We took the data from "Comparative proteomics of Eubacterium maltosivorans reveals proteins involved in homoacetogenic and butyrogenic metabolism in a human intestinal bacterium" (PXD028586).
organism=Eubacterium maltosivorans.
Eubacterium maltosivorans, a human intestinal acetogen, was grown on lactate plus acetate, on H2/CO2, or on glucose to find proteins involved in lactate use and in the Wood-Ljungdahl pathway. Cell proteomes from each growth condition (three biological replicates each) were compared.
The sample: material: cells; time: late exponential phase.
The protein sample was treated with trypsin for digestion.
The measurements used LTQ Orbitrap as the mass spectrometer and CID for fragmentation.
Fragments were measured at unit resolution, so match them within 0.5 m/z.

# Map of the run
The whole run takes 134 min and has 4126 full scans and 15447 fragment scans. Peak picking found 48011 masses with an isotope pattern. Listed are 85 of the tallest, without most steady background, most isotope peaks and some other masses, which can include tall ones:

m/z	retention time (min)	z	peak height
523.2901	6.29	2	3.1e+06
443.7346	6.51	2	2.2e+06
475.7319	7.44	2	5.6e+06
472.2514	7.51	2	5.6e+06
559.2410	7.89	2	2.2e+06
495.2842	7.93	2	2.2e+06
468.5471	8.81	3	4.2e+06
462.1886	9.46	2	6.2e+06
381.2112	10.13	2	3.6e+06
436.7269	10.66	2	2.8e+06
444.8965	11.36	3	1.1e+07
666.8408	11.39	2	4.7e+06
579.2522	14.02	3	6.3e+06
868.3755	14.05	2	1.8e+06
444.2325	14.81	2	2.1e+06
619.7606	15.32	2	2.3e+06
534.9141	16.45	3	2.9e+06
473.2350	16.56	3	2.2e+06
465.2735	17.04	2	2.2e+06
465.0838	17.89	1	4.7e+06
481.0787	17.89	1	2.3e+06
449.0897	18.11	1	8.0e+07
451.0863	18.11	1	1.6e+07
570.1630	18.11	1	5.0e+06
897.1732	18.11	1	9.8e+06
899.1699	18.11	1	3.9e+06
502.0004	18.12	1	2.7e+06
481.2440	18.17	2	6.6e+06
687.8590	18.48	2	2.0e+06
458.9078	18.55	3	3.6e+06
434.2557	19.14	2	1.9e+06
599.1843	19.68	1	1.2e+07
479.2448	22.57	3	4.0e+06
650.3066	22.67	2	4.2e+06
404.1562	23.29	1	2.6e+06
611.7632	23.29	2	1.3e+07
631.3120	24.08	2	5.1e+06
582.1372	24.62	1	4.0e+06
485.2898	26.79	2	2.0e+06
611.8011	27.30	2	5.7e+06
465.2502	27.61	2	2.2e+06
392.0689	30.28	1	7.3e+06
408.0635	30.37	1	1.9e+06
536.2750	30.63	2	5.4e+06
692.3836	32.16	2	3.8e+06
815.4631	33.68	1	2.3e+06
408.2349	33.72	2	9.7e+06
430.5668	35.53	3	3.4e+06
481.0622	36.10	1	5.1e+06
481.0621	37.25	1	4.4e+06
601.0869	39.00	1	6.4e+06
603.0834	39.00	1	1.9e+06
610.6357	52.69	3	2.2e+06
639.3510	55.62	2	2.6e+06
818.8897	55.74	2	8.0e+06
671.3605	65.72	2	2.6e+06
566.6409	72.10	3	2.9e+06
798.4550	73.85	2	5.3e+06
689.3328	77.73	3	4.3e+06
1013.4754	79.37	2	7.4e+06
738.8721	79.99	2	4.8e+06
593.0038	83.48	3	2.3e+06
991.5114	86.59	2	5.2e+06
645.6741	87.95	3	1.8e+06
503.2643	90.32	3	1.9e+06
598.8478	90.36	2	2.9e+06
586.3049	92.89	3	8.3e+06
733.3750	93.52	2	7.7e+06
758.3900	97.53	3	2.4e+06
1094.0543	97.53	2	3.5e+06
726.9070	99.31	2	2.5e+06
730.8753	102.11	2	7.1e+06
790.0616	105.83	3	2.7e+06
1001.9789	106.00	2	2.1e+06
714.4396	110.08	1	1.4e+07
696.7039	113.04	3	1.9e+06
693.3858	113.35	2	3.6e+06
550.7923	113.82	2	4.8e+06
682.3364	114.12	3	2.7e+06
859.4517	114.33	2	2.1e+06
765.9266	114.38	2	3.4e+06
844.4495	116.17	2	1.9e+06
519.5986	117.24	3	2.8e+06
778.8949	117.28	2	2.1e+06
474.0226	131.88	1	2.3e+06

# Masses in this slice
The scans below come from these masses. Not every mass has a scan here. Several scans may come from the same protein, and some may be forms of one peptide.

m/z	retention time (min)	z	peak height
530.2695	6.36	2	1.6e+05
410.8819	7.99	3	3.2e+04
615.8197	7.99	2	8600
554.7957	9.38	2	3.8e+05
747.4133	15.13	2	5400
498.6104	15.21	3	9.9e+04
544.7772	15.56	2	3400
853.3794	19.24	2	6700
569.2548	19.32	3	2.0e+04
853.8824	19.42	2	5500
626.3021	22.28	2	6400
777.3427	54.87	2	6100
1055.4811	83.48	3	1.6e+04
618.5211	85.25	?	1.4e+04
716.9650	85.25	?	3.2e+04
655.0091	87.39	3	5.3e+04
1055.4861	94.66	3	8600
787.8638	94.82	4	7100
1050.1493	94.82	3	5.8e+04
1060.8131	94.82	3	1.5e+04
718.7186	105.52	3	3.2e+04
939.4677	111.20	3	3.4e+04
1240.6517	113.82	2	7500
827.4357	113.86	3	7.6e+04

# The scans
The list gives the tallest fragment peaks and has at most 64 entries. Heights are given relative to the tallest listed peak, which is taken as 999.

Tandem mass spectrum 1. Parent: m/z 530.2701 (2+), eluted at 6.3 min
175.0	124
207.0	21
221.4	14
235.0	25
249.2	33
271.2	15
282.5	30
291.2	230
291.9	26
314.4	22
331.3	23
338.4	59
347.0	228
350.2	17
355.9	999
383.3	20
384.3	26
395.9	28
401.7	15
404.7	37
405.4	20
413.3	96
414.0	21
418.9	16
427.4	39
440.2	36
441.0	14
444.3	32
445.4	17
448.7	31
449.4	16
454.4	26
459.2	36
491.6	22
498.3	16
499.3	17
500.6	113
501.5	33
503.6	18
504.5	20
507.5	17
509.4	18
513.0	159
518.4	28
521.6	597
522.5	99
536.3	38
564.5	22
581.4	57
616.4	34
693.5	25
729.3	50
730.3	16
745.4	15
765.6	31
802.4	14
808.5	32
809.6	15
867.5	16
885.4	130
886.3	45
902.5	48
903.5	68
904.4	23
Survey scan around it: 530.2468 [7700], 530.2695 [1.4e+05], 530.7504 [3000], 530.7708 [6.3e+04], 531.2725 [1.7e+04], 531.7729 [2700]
Rank 1: YADEHIRR (prob. 99%)
Peak labels:
- 175.0: y1
- 207.0: a2
- 235.0: b2
- 291.2: y4 2+
- 331.3: y2
- 347.0: y5-H2O 2+
- 355.9: y5 2+
- 413.3: y6 2+
- 444.3: y3
- 448.7: y7 2+
- 521.6: parent-H2O 2+
- 581.4: y4
- 616.4: b5
- 729.3: b6
- 730.3: b6 iso1
- 885.4: b7
- 886.3: b7 iso1

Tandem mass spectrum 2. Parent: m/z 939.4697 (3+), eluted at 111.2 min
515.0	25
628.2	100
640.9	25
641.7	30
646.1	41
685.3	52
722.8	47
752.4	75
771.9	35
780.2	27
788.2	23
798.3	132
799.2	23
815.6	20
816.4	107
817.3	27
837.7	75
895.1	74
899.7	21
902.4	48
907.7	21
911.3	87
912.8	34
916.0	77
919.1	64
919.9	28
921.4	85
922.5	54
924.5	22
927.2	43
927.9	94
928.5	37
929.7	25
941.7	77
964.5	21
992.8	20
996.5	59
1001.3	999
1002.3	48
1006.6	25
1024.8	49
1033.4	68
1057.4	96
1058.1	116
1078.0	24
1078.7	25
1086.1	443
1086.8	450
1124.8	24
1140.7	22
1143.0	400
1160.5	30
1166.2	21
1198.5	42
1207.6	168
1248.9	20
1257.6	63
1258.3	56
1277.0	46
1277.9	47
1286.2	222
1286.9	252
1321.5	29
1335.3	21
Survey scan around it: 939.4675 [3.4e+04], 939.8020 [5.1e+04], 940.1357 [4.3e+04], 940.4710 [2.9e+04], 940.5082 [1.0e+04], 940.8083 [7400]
Rank 1: AC[Propionamide]GTELGLPDDMVYRQPFPGPGLGVR (prob. 99%)
Peak labels:
- 628.2: b6-H2O
- 646.1: b6
- 752.4: y8
- 771.9: y14 2+
- 798.3: b8-H2O
- 799.2: b8-H2O iso1
- 816.4: b8
- 817.3: b8 iso1
- 895.1: y16 2+
- 911.3: b16 2+
- 996.5: y10
- 1001.3: y18 2+
- 1057.4: y19 2+
- 1086.1: y20 2+
- 1143.0: y21 2+
- 1207.6: y22 2+
- 1286.2: y24 2+

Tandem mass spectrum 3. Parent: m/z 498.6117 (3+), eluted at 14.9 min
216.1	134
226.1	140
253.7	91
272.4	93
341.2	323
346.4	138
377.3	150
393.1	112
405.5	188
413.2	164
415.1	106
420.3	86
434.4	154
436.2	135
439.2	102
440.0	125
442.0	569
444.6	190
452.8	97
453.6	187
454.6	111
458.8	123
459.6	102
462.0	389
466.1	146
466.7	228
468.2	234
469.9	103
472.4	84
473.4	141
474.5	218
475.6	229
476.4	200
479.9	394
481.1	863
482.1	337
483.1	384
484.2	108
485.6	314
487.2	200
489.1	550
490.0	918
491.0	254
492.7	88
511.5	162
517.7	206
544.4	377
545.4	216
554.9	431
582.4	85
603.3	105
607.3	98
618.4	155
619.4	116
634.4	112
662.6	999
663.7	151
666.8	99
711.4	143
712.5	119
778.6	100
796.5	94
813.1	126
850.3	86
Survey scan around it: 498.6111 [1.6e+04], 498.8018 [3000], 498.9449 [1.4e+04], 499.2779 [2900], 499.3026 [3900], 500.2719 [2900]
Rank 1: GISKEAVGAHAANIR (prob. 99%)
Peak labels:
- 341.2: y6 2+ or b11 3+
- 405.5: y8 2+
- 442.0: y13 3+
- 473.4: y4
- 479.9: y14 3+
- 490.0: y10 2+
- 511.5: b11 2+
- 544.4: y5
- 554.9: y11 2+
- 662.6: y13 2+

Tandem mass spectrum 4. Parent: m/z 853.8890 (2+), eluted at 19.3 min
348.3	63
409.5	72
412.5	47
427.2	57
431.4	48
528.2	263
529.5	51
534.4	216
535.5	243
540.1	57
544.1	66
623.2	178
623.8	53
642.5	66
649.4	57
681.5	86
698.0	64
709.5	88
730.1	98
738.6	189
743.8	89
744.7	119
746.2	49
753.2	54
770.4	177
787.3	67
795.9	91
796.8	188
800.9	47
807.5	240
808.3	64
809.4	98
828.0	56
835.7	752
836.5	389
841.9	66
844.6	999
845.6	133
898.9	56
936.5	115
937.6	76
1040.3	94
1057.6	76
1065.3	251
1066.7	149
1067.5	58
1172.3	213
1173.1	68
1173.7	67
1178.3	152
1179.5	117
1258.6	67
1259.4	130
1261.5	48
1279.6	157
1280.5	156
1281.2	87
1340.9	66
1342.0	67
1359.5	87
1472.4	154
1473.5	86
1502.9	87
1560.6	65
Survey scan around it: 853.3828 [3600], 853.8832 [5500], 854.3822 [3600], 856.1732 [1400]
Rank 1: DSSHTIEESADSVNSK selected as M+1 (prob. 99%)
Peak labels:
- 348.3: y3
- 427.2: b4
- 528.2: b5
- 534.4: y5
- 623.2: b6-H2O
- 649.4: y6
- 770.4: b7
- 795.9: y15 2+
- 807.5: y8
- 808.3: y8 iso1
- 844.6: parent-H2O 2+
- 936.5: y9
- 937.6: y9 iso1
- 1057.6: b10
- 1065.3: y10
- 1172.3: b11
- 1173.1: b11 iso1
- 1178.3: y11
- 1179.5: y11 iso1
- 1259.4: b12
- 1261.5: y12-H2O
- 1279.6: y12
- 1280.5: y12 iso1
- 1472.4: b14
- 1473.5: b14 iso1

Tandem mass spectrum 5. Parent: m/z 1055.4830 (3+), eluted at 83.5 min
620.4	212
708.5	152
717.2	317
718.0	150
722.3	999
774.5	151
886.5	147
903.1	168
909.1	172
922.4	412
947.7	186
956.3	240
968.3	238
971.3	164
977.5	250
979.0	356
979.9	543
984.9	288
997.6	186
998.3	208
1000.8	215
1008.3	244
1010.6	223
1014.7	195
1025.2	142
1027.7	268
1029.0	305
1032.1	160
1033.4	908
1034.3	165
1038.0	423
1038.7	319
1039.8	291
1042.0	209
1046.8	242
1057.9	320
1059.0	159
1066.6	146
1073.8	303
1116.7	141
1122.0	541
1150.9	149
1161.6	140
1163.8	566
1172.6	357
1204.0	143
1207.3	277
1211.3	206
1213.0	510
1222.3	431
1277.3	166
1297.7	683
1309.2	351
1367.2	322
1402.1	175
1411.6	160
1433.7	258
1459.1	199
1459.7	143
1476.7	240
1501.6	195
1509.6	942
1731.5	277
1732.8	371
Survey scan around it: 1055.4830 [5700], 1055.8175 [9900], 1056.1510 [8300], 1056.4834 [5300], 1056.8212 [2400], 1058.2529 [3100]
Rank 1: LVMNLGYSHPVEM[Oxidation]EDPEGVETVC[Propionamide]DGQTK (prob. 98%)
Peak labels:
- 717.2: y13 2+
- 722.3: y6
- 903.1: y24 3+
- 922.4: y8
- 968.3: y17-H2O 2+
- 977.5: y17 2+
- 979.9: b17 2+
- 984.9: y26 3+
- 1008.3: b18 2+
- 1057.9: b19 2+
- 1122.0: b20 2+
- 1172.6: b21 2+
- 1207.3: y11
- 1211.3: b11
- 1213.0: b22-H2O 2+
- 1222.3: b22 2+
- 1297.7: y23 2+
- 1309.2: b23 2+
- 1402.1: y25-H2O 2+
- 1411.6: y25 2+
- 1433.7: y13
- 1459.1: b26 2+
- 1476.7: y26 2+
- 1509.6: b27 2+
- 1731.5: b15

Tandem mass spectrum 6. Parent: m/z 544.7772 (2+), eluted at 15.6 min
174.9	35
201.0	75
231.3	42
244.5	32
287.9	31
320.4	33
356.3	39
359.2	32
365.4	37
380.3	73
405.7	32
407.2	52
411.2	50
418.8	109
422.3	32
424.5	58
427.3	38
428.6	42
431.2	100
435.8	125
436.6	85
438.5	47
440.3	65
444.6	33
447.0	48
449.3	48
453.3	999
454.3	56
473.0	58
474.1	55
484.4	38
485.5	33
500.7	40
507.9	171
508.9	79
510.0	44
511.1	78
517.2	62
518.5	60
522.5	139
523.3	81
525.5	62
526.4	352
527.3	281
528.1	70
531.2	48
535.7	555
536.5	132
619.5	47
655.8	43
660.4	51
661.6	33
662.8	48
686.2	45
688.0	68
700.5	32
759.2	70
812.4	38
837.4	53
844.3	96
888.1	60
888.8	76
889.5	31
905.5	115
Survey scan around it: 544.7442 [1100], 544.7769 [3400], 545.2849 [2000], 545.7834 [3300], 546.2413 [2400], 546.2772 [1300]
Rank 1: no confident match

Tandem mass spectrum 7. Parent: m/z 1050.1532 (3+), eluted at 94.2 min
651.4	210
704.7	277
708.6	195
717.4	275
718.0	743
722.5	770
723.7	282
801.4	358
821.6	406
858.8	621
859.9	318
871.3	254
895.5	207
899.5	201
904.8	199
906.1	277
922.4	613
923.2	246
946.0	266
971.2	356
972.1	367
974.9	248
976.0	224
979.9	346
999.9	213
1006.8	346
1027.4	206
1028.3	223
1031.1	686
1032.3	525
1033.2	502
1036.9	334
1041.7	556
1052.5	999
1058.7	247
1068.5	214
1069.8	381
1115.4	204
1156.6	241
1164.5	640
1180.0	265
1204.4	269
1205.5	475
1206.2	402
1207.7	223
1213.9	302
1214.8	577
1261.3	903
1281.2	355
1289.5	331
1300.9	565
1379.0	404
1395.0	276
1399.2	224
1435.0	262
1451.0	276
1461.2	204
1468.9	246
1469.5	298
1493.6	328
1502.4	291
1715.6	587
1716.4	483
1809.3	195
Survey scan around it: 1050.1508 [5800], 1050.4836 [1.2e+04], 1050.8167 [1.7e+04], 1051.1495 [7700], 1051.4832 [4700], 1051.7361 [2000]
Relative to scan 5, this peptide measures about 15.99 Da lighter. The peaks in common include that scan's y6, y8, y11 and y13 2+. Shifted by that mass, divided by the ion's charge: that scan's b18 2+ to 999.9, b21 2+ to 1164.5, b22 2+ to 1213.9, b26 2+ to 1451.0, y23 2+ to 1289.5.
Rank 1: LVMNLGYSHPVEMEDPEGVETVC[Propionamide]DGQTK (prob. 90%)
Peak labels:
- 717.4: y13 2+
- 722.5: y6
- 723.7: y6 iso1
- 821.6: y7
- 858.8: b15 2+
- 904.8: y16 2+
- 922.4: y8
- 923.2: y8 iso1
- 999.9: b18 2+
- 1058.7: y19-H2O 2+
- 1164.5: b21 2+
- 1180.0: y21 2+
- 1207.7: y11
- 1213.9: b22 2+
- 1261.3: y22 2+
- 1289.5: y23 2+
- 1451.0: b26 2+
- 1468.9: y26 2+

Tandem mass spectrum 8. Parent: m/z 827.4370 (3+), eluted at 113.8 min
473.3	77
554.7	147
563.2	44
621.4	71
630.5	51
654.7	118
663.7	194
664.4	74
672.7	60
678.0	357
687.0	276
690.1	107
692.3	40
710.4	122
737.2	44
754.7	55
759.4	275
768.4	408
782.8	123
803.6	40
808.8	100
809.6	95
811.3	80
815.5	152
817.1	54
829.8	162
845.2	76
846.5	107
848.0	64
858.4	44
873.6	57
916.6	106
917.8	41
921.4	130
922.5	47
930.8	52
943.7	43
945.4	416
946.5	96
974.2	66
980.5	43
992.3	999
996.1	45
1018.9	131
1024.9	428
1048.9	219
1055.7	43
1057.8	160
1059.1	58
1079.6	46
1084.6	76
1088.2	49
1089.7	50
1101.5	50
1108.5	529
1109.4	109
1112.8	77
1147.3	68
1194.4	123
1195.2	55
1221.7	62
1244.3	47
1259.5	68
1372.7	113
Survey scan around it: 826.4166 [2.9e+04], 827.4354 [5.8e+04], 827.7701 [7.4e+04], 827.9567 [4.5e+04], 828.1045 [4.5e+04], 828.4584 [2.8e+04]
Rank 1: KLEGIDFLGQGTIYPDIVESGTK (prob. 99%)
Peak labels:
- 473.3: y9 2+
- 554.7: y10 2+
- 630.5: b12 2+
- 678.0: b13-H2O 2+
- 687.0: b13 2+
- 690.1: y13 2+
- 759.4: b14-H2O 2+
- 768.4: b14 2+
- 782.8: y15 2+
- 817.1: b15 2+
- 916.6: b8
- 930.8: b17 2+
- 945.4: y9
- 946.5: y9 iso1
- 980.5: b18 2+
- 1055.7: y20 2+
- 1084.6: b10-NH3
- 1101.5: b10
- 1108.5: y10
- 1109.4: y10 iso1
- 1221.7: y11
- 1259.5: b12
- 1372.7: b13

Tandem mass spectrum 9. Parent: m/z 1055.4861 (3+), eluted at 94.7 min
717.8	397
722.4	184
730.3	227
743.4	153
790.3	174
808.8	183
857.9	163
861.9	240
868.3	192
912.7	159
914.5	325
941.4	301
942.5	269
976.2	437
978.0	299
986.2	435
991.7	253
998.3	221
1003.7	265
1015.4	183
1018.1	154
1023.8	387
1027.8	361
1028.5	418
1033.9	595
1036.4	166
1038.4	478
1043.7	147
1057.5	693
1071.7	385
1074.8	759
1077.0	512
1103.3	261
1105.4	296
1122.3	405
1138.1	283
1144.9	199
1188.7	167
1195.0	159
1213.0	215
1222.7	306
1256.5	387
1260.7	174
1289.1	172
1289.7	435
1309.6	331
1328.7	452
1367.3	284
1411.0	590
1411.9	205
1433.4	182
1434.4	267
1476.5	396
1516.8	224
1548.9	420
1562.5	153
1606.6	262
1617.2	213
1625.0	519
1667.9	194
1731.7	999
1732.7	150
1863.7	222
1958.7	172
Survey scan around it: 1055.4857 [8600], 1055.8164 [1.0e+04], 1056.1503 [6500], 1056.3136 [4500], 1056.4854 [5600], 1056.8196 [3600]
Same precursor as scan 5, but 11 min later. The peaks in common include that scan's b15, b19 2+, b20 2+, b23 2+, y6 and y26 2+.
Rank 1: LVMNLGYSHPVEM[Oxidation]EDPEGVETVC[Propionamide]DGQTK (prob. 55%) or LVM[Oxidation]NLGYSHPVEMEDPEGVETVC[Propionamide]DGQTK (prob. 35%)
Peak labels (top candidate):
- 722.4: y6
- 808.8: b14 2+
- 912.7: y16 2+
- 941.4: y25 3+
- 1015.4: b9
- 1018.1: y27 3+ or y18-H2O 2+
- 1057.5: b19 2+
- 1122.3: b20 2+
- 1213.0: b22-H2O 2+
- 1309.6: b23 2+
- 1411.0: y25 2+
- 1476.5: y26 2+
- 1548.9: y14
- 1731.7: b15
- 1732.7: b15 iso1

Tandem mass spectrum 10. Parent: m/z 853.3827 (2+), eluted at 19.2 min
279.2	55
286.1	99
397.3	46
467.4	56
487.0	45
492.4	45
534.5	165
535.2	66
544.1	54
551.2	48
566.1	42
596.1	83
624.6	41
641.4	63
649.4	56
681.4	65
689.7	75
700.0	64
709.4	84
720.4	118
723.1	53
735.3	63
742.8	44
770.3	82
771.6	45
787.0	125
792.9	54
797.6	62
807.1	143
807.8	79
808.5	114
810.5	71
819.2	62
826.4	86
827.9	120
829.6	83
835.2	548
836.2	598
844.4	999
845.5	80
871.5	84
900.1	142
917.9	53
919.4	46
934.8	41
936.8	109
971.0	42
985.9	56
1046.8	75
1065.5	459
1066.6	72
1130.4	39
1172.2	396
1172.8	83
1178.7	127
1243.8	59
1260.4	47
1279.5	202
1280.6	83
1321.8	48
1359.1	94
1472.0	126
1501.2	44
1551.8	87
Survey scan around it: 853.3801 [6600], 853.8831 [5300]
Rank 1: DSSHTIEESADSVNSK (prob. 99%)
Peak labels:
- 534.5: y5
- 641.4: b6
- 649.4: y6
- 720.4: y7
- 770.3: b7
- 787.0: y15-H2O 2+
- 807.1: y8
- 844.4: parent-H2O 2+
- 919.4: y9-NH3
- 1065.5: y10
- 1066.6: y10 iso1
- 1172.2: b11
- 1178.7: y11
- 1279.5: y12
- 1280.6: y12 iso1

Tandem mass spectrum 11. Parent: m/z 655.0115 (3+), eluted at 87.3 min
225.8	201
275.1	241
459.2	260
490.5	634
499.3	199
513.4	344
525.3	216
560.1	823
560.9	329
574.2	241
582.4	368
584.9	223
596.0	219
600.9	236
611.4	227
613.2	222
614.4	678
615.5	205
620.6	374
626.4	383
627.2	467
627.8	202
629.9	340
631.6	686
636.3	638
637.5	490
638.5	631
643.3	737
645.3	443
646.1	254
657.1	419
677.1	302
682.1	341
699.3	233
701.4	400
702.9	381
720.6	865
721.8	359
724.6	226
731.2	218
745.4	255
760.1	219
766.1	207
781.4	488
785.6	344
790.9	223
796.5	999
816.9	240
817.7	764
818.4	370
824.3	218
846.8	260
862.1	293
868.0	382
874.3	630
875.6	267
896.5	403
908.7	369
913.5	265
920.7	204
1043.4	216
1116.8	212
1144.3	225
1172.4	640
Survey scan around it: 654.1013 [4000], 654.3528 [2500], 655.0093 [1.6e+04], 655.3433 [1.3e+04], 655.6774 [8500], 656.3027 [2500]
Rank 1: ESDAILREEFAAAGLDKK (prob. 99%)
Peak labels:
- 525.3: y10 2+
- 596.0: b10 2+
- 611.4: b6-H2O
- 631.6: y6 or b11 2+
- 724.6: y13 2+
- 731.2: b14 2+
- 781.4: y14 2+
- 785.6: b7
- 816.9: y15 2+
- 874.3: y16 2+
- 920.7: y9

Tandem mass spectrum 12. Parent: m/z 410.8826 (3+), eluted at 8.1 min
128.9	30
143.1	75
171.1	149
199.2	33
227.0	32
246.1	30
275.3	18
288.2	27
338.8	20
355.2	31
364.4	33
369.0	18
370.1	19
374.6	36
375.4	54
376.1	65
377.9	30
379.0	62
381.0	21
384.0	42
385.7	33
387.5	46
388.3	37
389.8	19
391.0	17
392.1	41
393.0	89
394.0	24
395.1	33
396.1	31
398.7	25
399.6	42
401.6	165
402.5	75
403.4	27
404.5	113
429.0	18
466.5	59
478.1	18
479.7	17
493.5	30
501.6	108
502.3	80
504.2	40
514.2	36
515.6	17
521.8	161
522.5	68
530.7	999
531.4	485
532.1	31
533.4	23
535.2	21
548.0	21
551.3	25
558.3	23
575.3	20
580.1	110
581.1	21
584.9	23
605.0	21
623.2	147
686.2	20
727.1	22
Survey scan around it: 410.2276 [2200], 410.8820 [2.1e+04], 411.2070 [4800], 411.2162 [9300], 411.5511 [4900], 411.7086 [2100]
Rank 1: AVEKVEAEEAR (prob. 99%)
Peak labels:
- 143.1: a2
- 171.1: b2
- 246.1: y2
- 288.2: y5 2+
- 393.0: y7-H2O 2+
- 504.2: y4
- 521.8: y9-H2O 2+
- 530.7: y9 2+
- 575.3: y5
- 580.1: y10 2+

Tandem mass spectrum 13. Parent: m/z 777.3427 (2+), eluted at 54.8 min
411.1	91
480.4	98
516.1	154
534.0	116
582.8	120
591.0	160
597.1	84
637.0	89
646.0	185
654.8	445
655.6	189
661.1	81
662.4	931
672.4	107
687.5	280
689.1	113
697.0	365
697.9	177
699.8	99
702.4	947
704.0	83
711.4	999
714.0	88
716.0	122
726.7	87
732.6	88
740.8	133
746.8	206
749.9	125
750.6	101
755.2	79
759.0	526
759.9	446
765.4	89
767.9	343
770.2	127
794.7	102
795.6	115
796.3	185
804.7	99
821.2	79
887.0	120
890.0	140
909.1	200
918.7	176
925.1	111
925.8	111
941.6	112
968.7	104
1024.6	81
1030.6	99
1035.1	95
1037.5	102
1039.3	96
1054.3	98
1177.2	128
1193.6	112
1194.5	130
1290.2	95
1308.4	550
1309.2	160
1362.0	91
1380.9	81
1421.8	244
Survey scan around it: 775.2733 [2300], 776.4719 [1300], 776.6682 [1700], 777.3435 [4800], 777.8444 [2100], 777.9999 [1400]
Rank 1: ITYHPDSDTYDLN (prob. 35%)
Peak labels:
- 654.8: b11 2+
- 711.4: b12 2+
- 767.9: parent-H2O 2+
- 1030.6: b9
- 1039.3: y9
- 1193.6: b10
- 1308.4: b11

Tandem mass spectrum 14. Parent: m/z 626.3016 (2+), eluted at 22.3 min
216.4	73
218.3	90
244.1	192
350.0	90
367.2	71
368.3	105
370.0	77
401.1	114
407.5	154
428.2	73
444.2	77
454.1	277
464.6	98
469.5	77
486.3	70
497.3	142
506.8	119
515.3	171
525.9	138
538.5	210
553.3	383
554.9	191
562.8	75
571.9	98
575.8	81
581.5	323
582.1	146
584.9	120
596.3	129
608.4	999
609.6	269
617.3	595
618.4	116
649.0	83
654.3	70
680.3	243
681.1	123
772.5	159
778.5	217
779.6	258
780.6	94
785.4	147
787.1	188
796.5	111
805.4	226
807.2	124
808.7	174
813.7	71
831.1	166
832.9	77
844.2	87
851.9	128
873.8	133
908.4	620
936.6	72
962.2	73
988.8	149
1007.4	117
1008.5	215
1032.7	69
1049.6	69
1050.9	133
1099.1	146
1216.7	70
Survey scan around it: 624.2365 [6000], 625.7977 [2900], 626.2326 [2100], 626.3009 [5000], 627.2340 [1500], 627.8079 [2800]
Rank 1: EAAAEVDTGYPK selected as M+1 (prob. 99%)
Peak labels:
- 244.1: y2 or a3
- 444.2: a5
- 454.1: b5-H2O
- 525.9: y10 2+
- 553.3: b6-H2O
- 680.3: y6
- 779.6: y7
- 780.6: y7 iso1
- 787.1: b8
- 844.2: b9
- 908.4: y8
- 1007.4: b10

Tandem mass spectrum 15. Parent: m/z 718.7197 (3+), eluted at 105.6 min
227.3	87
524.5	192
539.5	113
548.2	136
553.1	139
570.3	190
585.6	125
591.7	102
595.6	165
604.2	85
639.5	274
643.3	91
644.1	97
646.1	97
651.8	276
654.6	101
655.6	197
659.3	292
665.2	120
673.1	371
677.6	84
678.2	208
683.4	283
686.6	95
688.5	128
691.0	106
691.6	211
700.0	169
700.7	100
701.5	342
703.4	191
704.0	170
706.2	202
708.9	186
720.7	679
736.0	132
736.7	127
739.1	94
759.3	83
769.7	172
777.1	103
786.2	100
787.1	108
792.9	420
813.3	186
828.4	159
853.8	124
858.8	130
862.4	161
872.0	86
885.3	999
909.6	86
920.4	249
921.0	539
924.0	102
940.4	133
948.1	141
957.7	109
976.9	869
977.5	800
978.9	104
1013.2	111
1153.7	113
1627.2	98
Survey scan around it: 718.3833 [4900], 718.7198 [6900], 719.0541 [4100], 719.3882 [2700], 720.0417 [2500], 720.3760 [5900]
Rank 1: AEIANADAIIVAADKN[Deamidated]VPMAR (prob. 45%)
Peak labels:
- 570.3: b6
- 643.3: y12 2+
- 688.5: y6
- 691.0: y13-H2O 2+
- 700.0: y13 2+
- 792.9: y15 2+
- 828.4: y16 2+
- 885.3: y17 2+
- 921.0: y18 2+
- 977.5: y19 2+

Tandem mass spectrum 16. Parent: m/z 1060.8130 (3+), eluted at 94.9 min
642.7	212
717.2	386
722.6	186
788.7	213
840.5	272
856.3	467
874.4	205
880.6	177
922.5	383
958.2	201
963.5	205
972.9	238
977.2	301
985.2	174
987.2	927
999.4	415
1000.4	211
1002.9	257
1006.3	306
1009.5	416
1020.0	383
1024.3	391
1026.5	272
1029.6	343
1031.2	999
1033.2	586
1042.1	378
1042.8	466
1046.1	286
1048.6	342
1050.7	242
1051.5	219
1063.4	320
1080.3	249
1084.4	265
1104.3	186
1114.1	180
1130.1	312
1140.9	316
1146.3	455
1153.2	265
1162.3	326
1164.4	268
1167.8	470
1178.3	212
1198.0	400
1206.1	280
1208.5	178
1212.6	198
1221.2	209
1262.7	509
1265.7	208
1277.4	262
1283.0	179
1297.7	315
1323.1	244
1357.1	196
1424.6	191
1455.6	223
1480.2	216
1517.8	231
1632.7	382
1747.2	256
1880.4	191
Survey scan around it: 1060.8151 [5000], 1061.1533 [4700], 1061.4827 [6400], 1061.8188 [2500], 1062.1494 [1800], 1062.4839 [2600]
Compared with scan 5, the neutral mass is about 15.99 Da heavier. Recurring here: that scan's y8, y17 2+ and y23 2+. Moved by the same mass, divided by the ion's charge: that scan's b20 2+ to 1130.1, b27 2+ to 1517.8.
Rank 1: LVM[Oxidation]NLGYSHPVEM[Oxidation]EDPEGVETVC[Propionamide]DGQTK (prob. 90%)
Peak labels:
- 874.4: b15 2+
- 922.5: y8
- 977.2: y17 2+
- 987.2: b17 2+
- 1130.1: b20 2+
- 1221.2: b22-H2O 2+
- 1297.7: y23 2+
- 1517.8: b27 2+
- 1632.7: b14

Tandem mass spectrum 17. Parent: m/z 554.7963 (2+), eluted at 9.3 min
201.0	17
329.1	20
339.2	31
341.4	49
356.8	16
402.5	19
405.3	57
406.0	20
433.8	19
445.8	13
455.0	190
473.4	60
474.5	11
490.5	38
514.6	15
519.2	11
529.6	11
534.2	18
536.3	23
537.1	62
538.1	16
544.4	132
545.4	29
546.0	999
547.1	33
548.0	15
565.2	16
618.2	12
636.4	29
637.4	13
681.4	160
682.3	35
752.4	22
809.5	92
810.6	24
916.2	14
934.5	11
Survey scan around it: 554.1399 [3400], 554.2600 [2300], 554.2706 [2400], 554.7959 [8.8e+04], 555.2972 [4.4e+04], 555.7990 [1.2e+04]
Relative to scan 3, this peptide measures about 385.24 Da lighter. The peaks in common include that scan's y4, y5, y8 2+ and y10 2+.
Rank 1: EAVGAHAANIR (prob. 99%)
Peak labels:
- 329.1: a4
- 339.2: b4-H2O
- 341.4: y6 2+
- 405.3: y8 2+
- 455.0: y9 2+
- 473.4: y4
- 474.5: y4 iso1
- 490.5: y10 2+
- 544.4: y5
- 545.4: y5 iso1
- 546.0: parent-H2O 2+
- 636.4: b7
- 637.4: b7 iso1
- 681.4: y6
- 682.3: y6 iso1
- 752.4: y7
- 809.5: y8
- 810.6: y8 iso1
- 934.5: b10

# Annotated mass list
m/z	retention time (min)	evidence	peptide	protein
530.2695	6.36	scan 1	YADEHIRR	rplF
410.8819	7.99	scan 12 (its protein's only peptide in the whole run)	AVEKVEAEEAR	PTS fructose transporter subunit IIC (A0A4P9C9J8) (rests on one peptide)
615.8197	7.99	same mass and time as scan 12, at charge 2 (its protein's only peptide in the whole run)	AVEKVEAEEAR	PTS fructose transporter subunit IIC (A0A4P9C9J8) (rests on one peptide)
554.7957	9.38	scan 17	EAVGAHAANIR	rplF
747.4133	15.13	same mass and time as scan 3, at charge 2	GISKEAVGAHAANIR	rplF
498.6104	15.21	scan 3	GISKEAVGAHAANIR	rplF
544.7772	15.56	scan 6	unassigned	-
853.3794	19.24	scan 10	DSSHTIEESADSVNSK	DUF5067 domain-containing protein (A0A4P9C648)
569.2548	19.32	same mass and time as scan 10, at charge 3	DSSHTIEESADSVNSK	DUF5067 domain-containing protein (A0A4P9C648)
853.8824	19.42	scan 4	DSSHTIEESADSVNSK selected as M+1	DUF5067 domain-containing protein (A0A4P9C648)
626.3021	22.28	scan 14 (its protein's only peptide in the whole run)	EAAAEVDTGYPK selected as M+1	PTS fructose transporter subunit IIC (A0A4P9C9J8) (rests on one peptide)
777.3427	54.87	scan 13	ITYHPDSDTYDLN (only a guess)	DUF5067 domain-containing protein (A0A4P9C648), if the peptide is right
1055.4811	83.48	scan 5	LVMNLGYSHPVEM[Oxidation]EDPEGVETVC[Propionamide]DGQTK	rplF
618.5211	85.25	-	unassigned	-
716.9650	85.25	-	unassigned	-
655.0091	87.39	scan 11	ESDAILREEFAAAGLDKK	GMP synthase (glutamine-hydrolyzing) (A0A4V1GM36)
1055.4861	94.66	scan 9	LVMNLGYSHPVEM[Oxidation]EDPEGVETVC[Propionamide]DGQTK (site uncertain)	rplF
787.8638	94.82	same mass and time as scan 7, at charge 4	LVMNLGYSHPVEMEDPEGVETVC[Propionamide]DGQTK	rplF
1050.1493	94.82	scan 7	LVMNLGYSHPVEMEDPEGVETVC[Propionamide]DGQTK	rplF
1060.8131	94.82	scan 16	LVM[Oxidation]NLGYSHPVEM[Oxidation]EDPEGVETVC[Propionamide]DGQTK	rplF
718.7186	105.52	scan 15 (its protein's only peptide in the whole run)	AEIANADAIIVAADKN[Deamidated]VPMAR (only a guess)	PTS fructose transporter subunit IIC (A0A4P9C9J8), if the peptide is right (rests on one peptide)
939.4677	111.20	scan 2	AC[Propionamide]GTELGLPDDMVYRQPFPGPGLGVR	GMP synthase (glutamine-hydrolyzing) (A0A4V1GM36)
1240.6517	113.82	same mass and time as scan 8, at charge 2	KLEGIDFLGQGTIYPDIVESGTK	GMP synthase (glutamine-hydrolyzing) (A0A4V1GM36)
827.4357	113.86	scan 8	KLEGIDFLGQGTIYPDIVESGTK	GMP synthase (glutamine-hydrolyzing) (A0A4V1GM36)

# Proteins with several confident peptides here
- Scans 1, 3, 5, 7, 9, 16 and 17: 4 peptides of Large ribosomal subunit protein uL6 (rplF, A0A4P9C8I4). These scans cover residues 103-130, 135-149 and 164-171 of its 177 residues.
- Scans 2, 8 and 11: 3 peptides of GMP synthase (glutamine-hydrolyzing) (CPZ25_011430, A0A4V1GM36). These scans cover residues 238-260, 296-321 and 336-353 of its 435 residues.
- Scans 12 and 14: 2 peptides of PTS fructose transporter subunit IIC (CPZ25_008755, A0A4P9C9J8). These scans cover residues 170-180 and 183-194 of its 670 residues. Scan 15 may belong here too.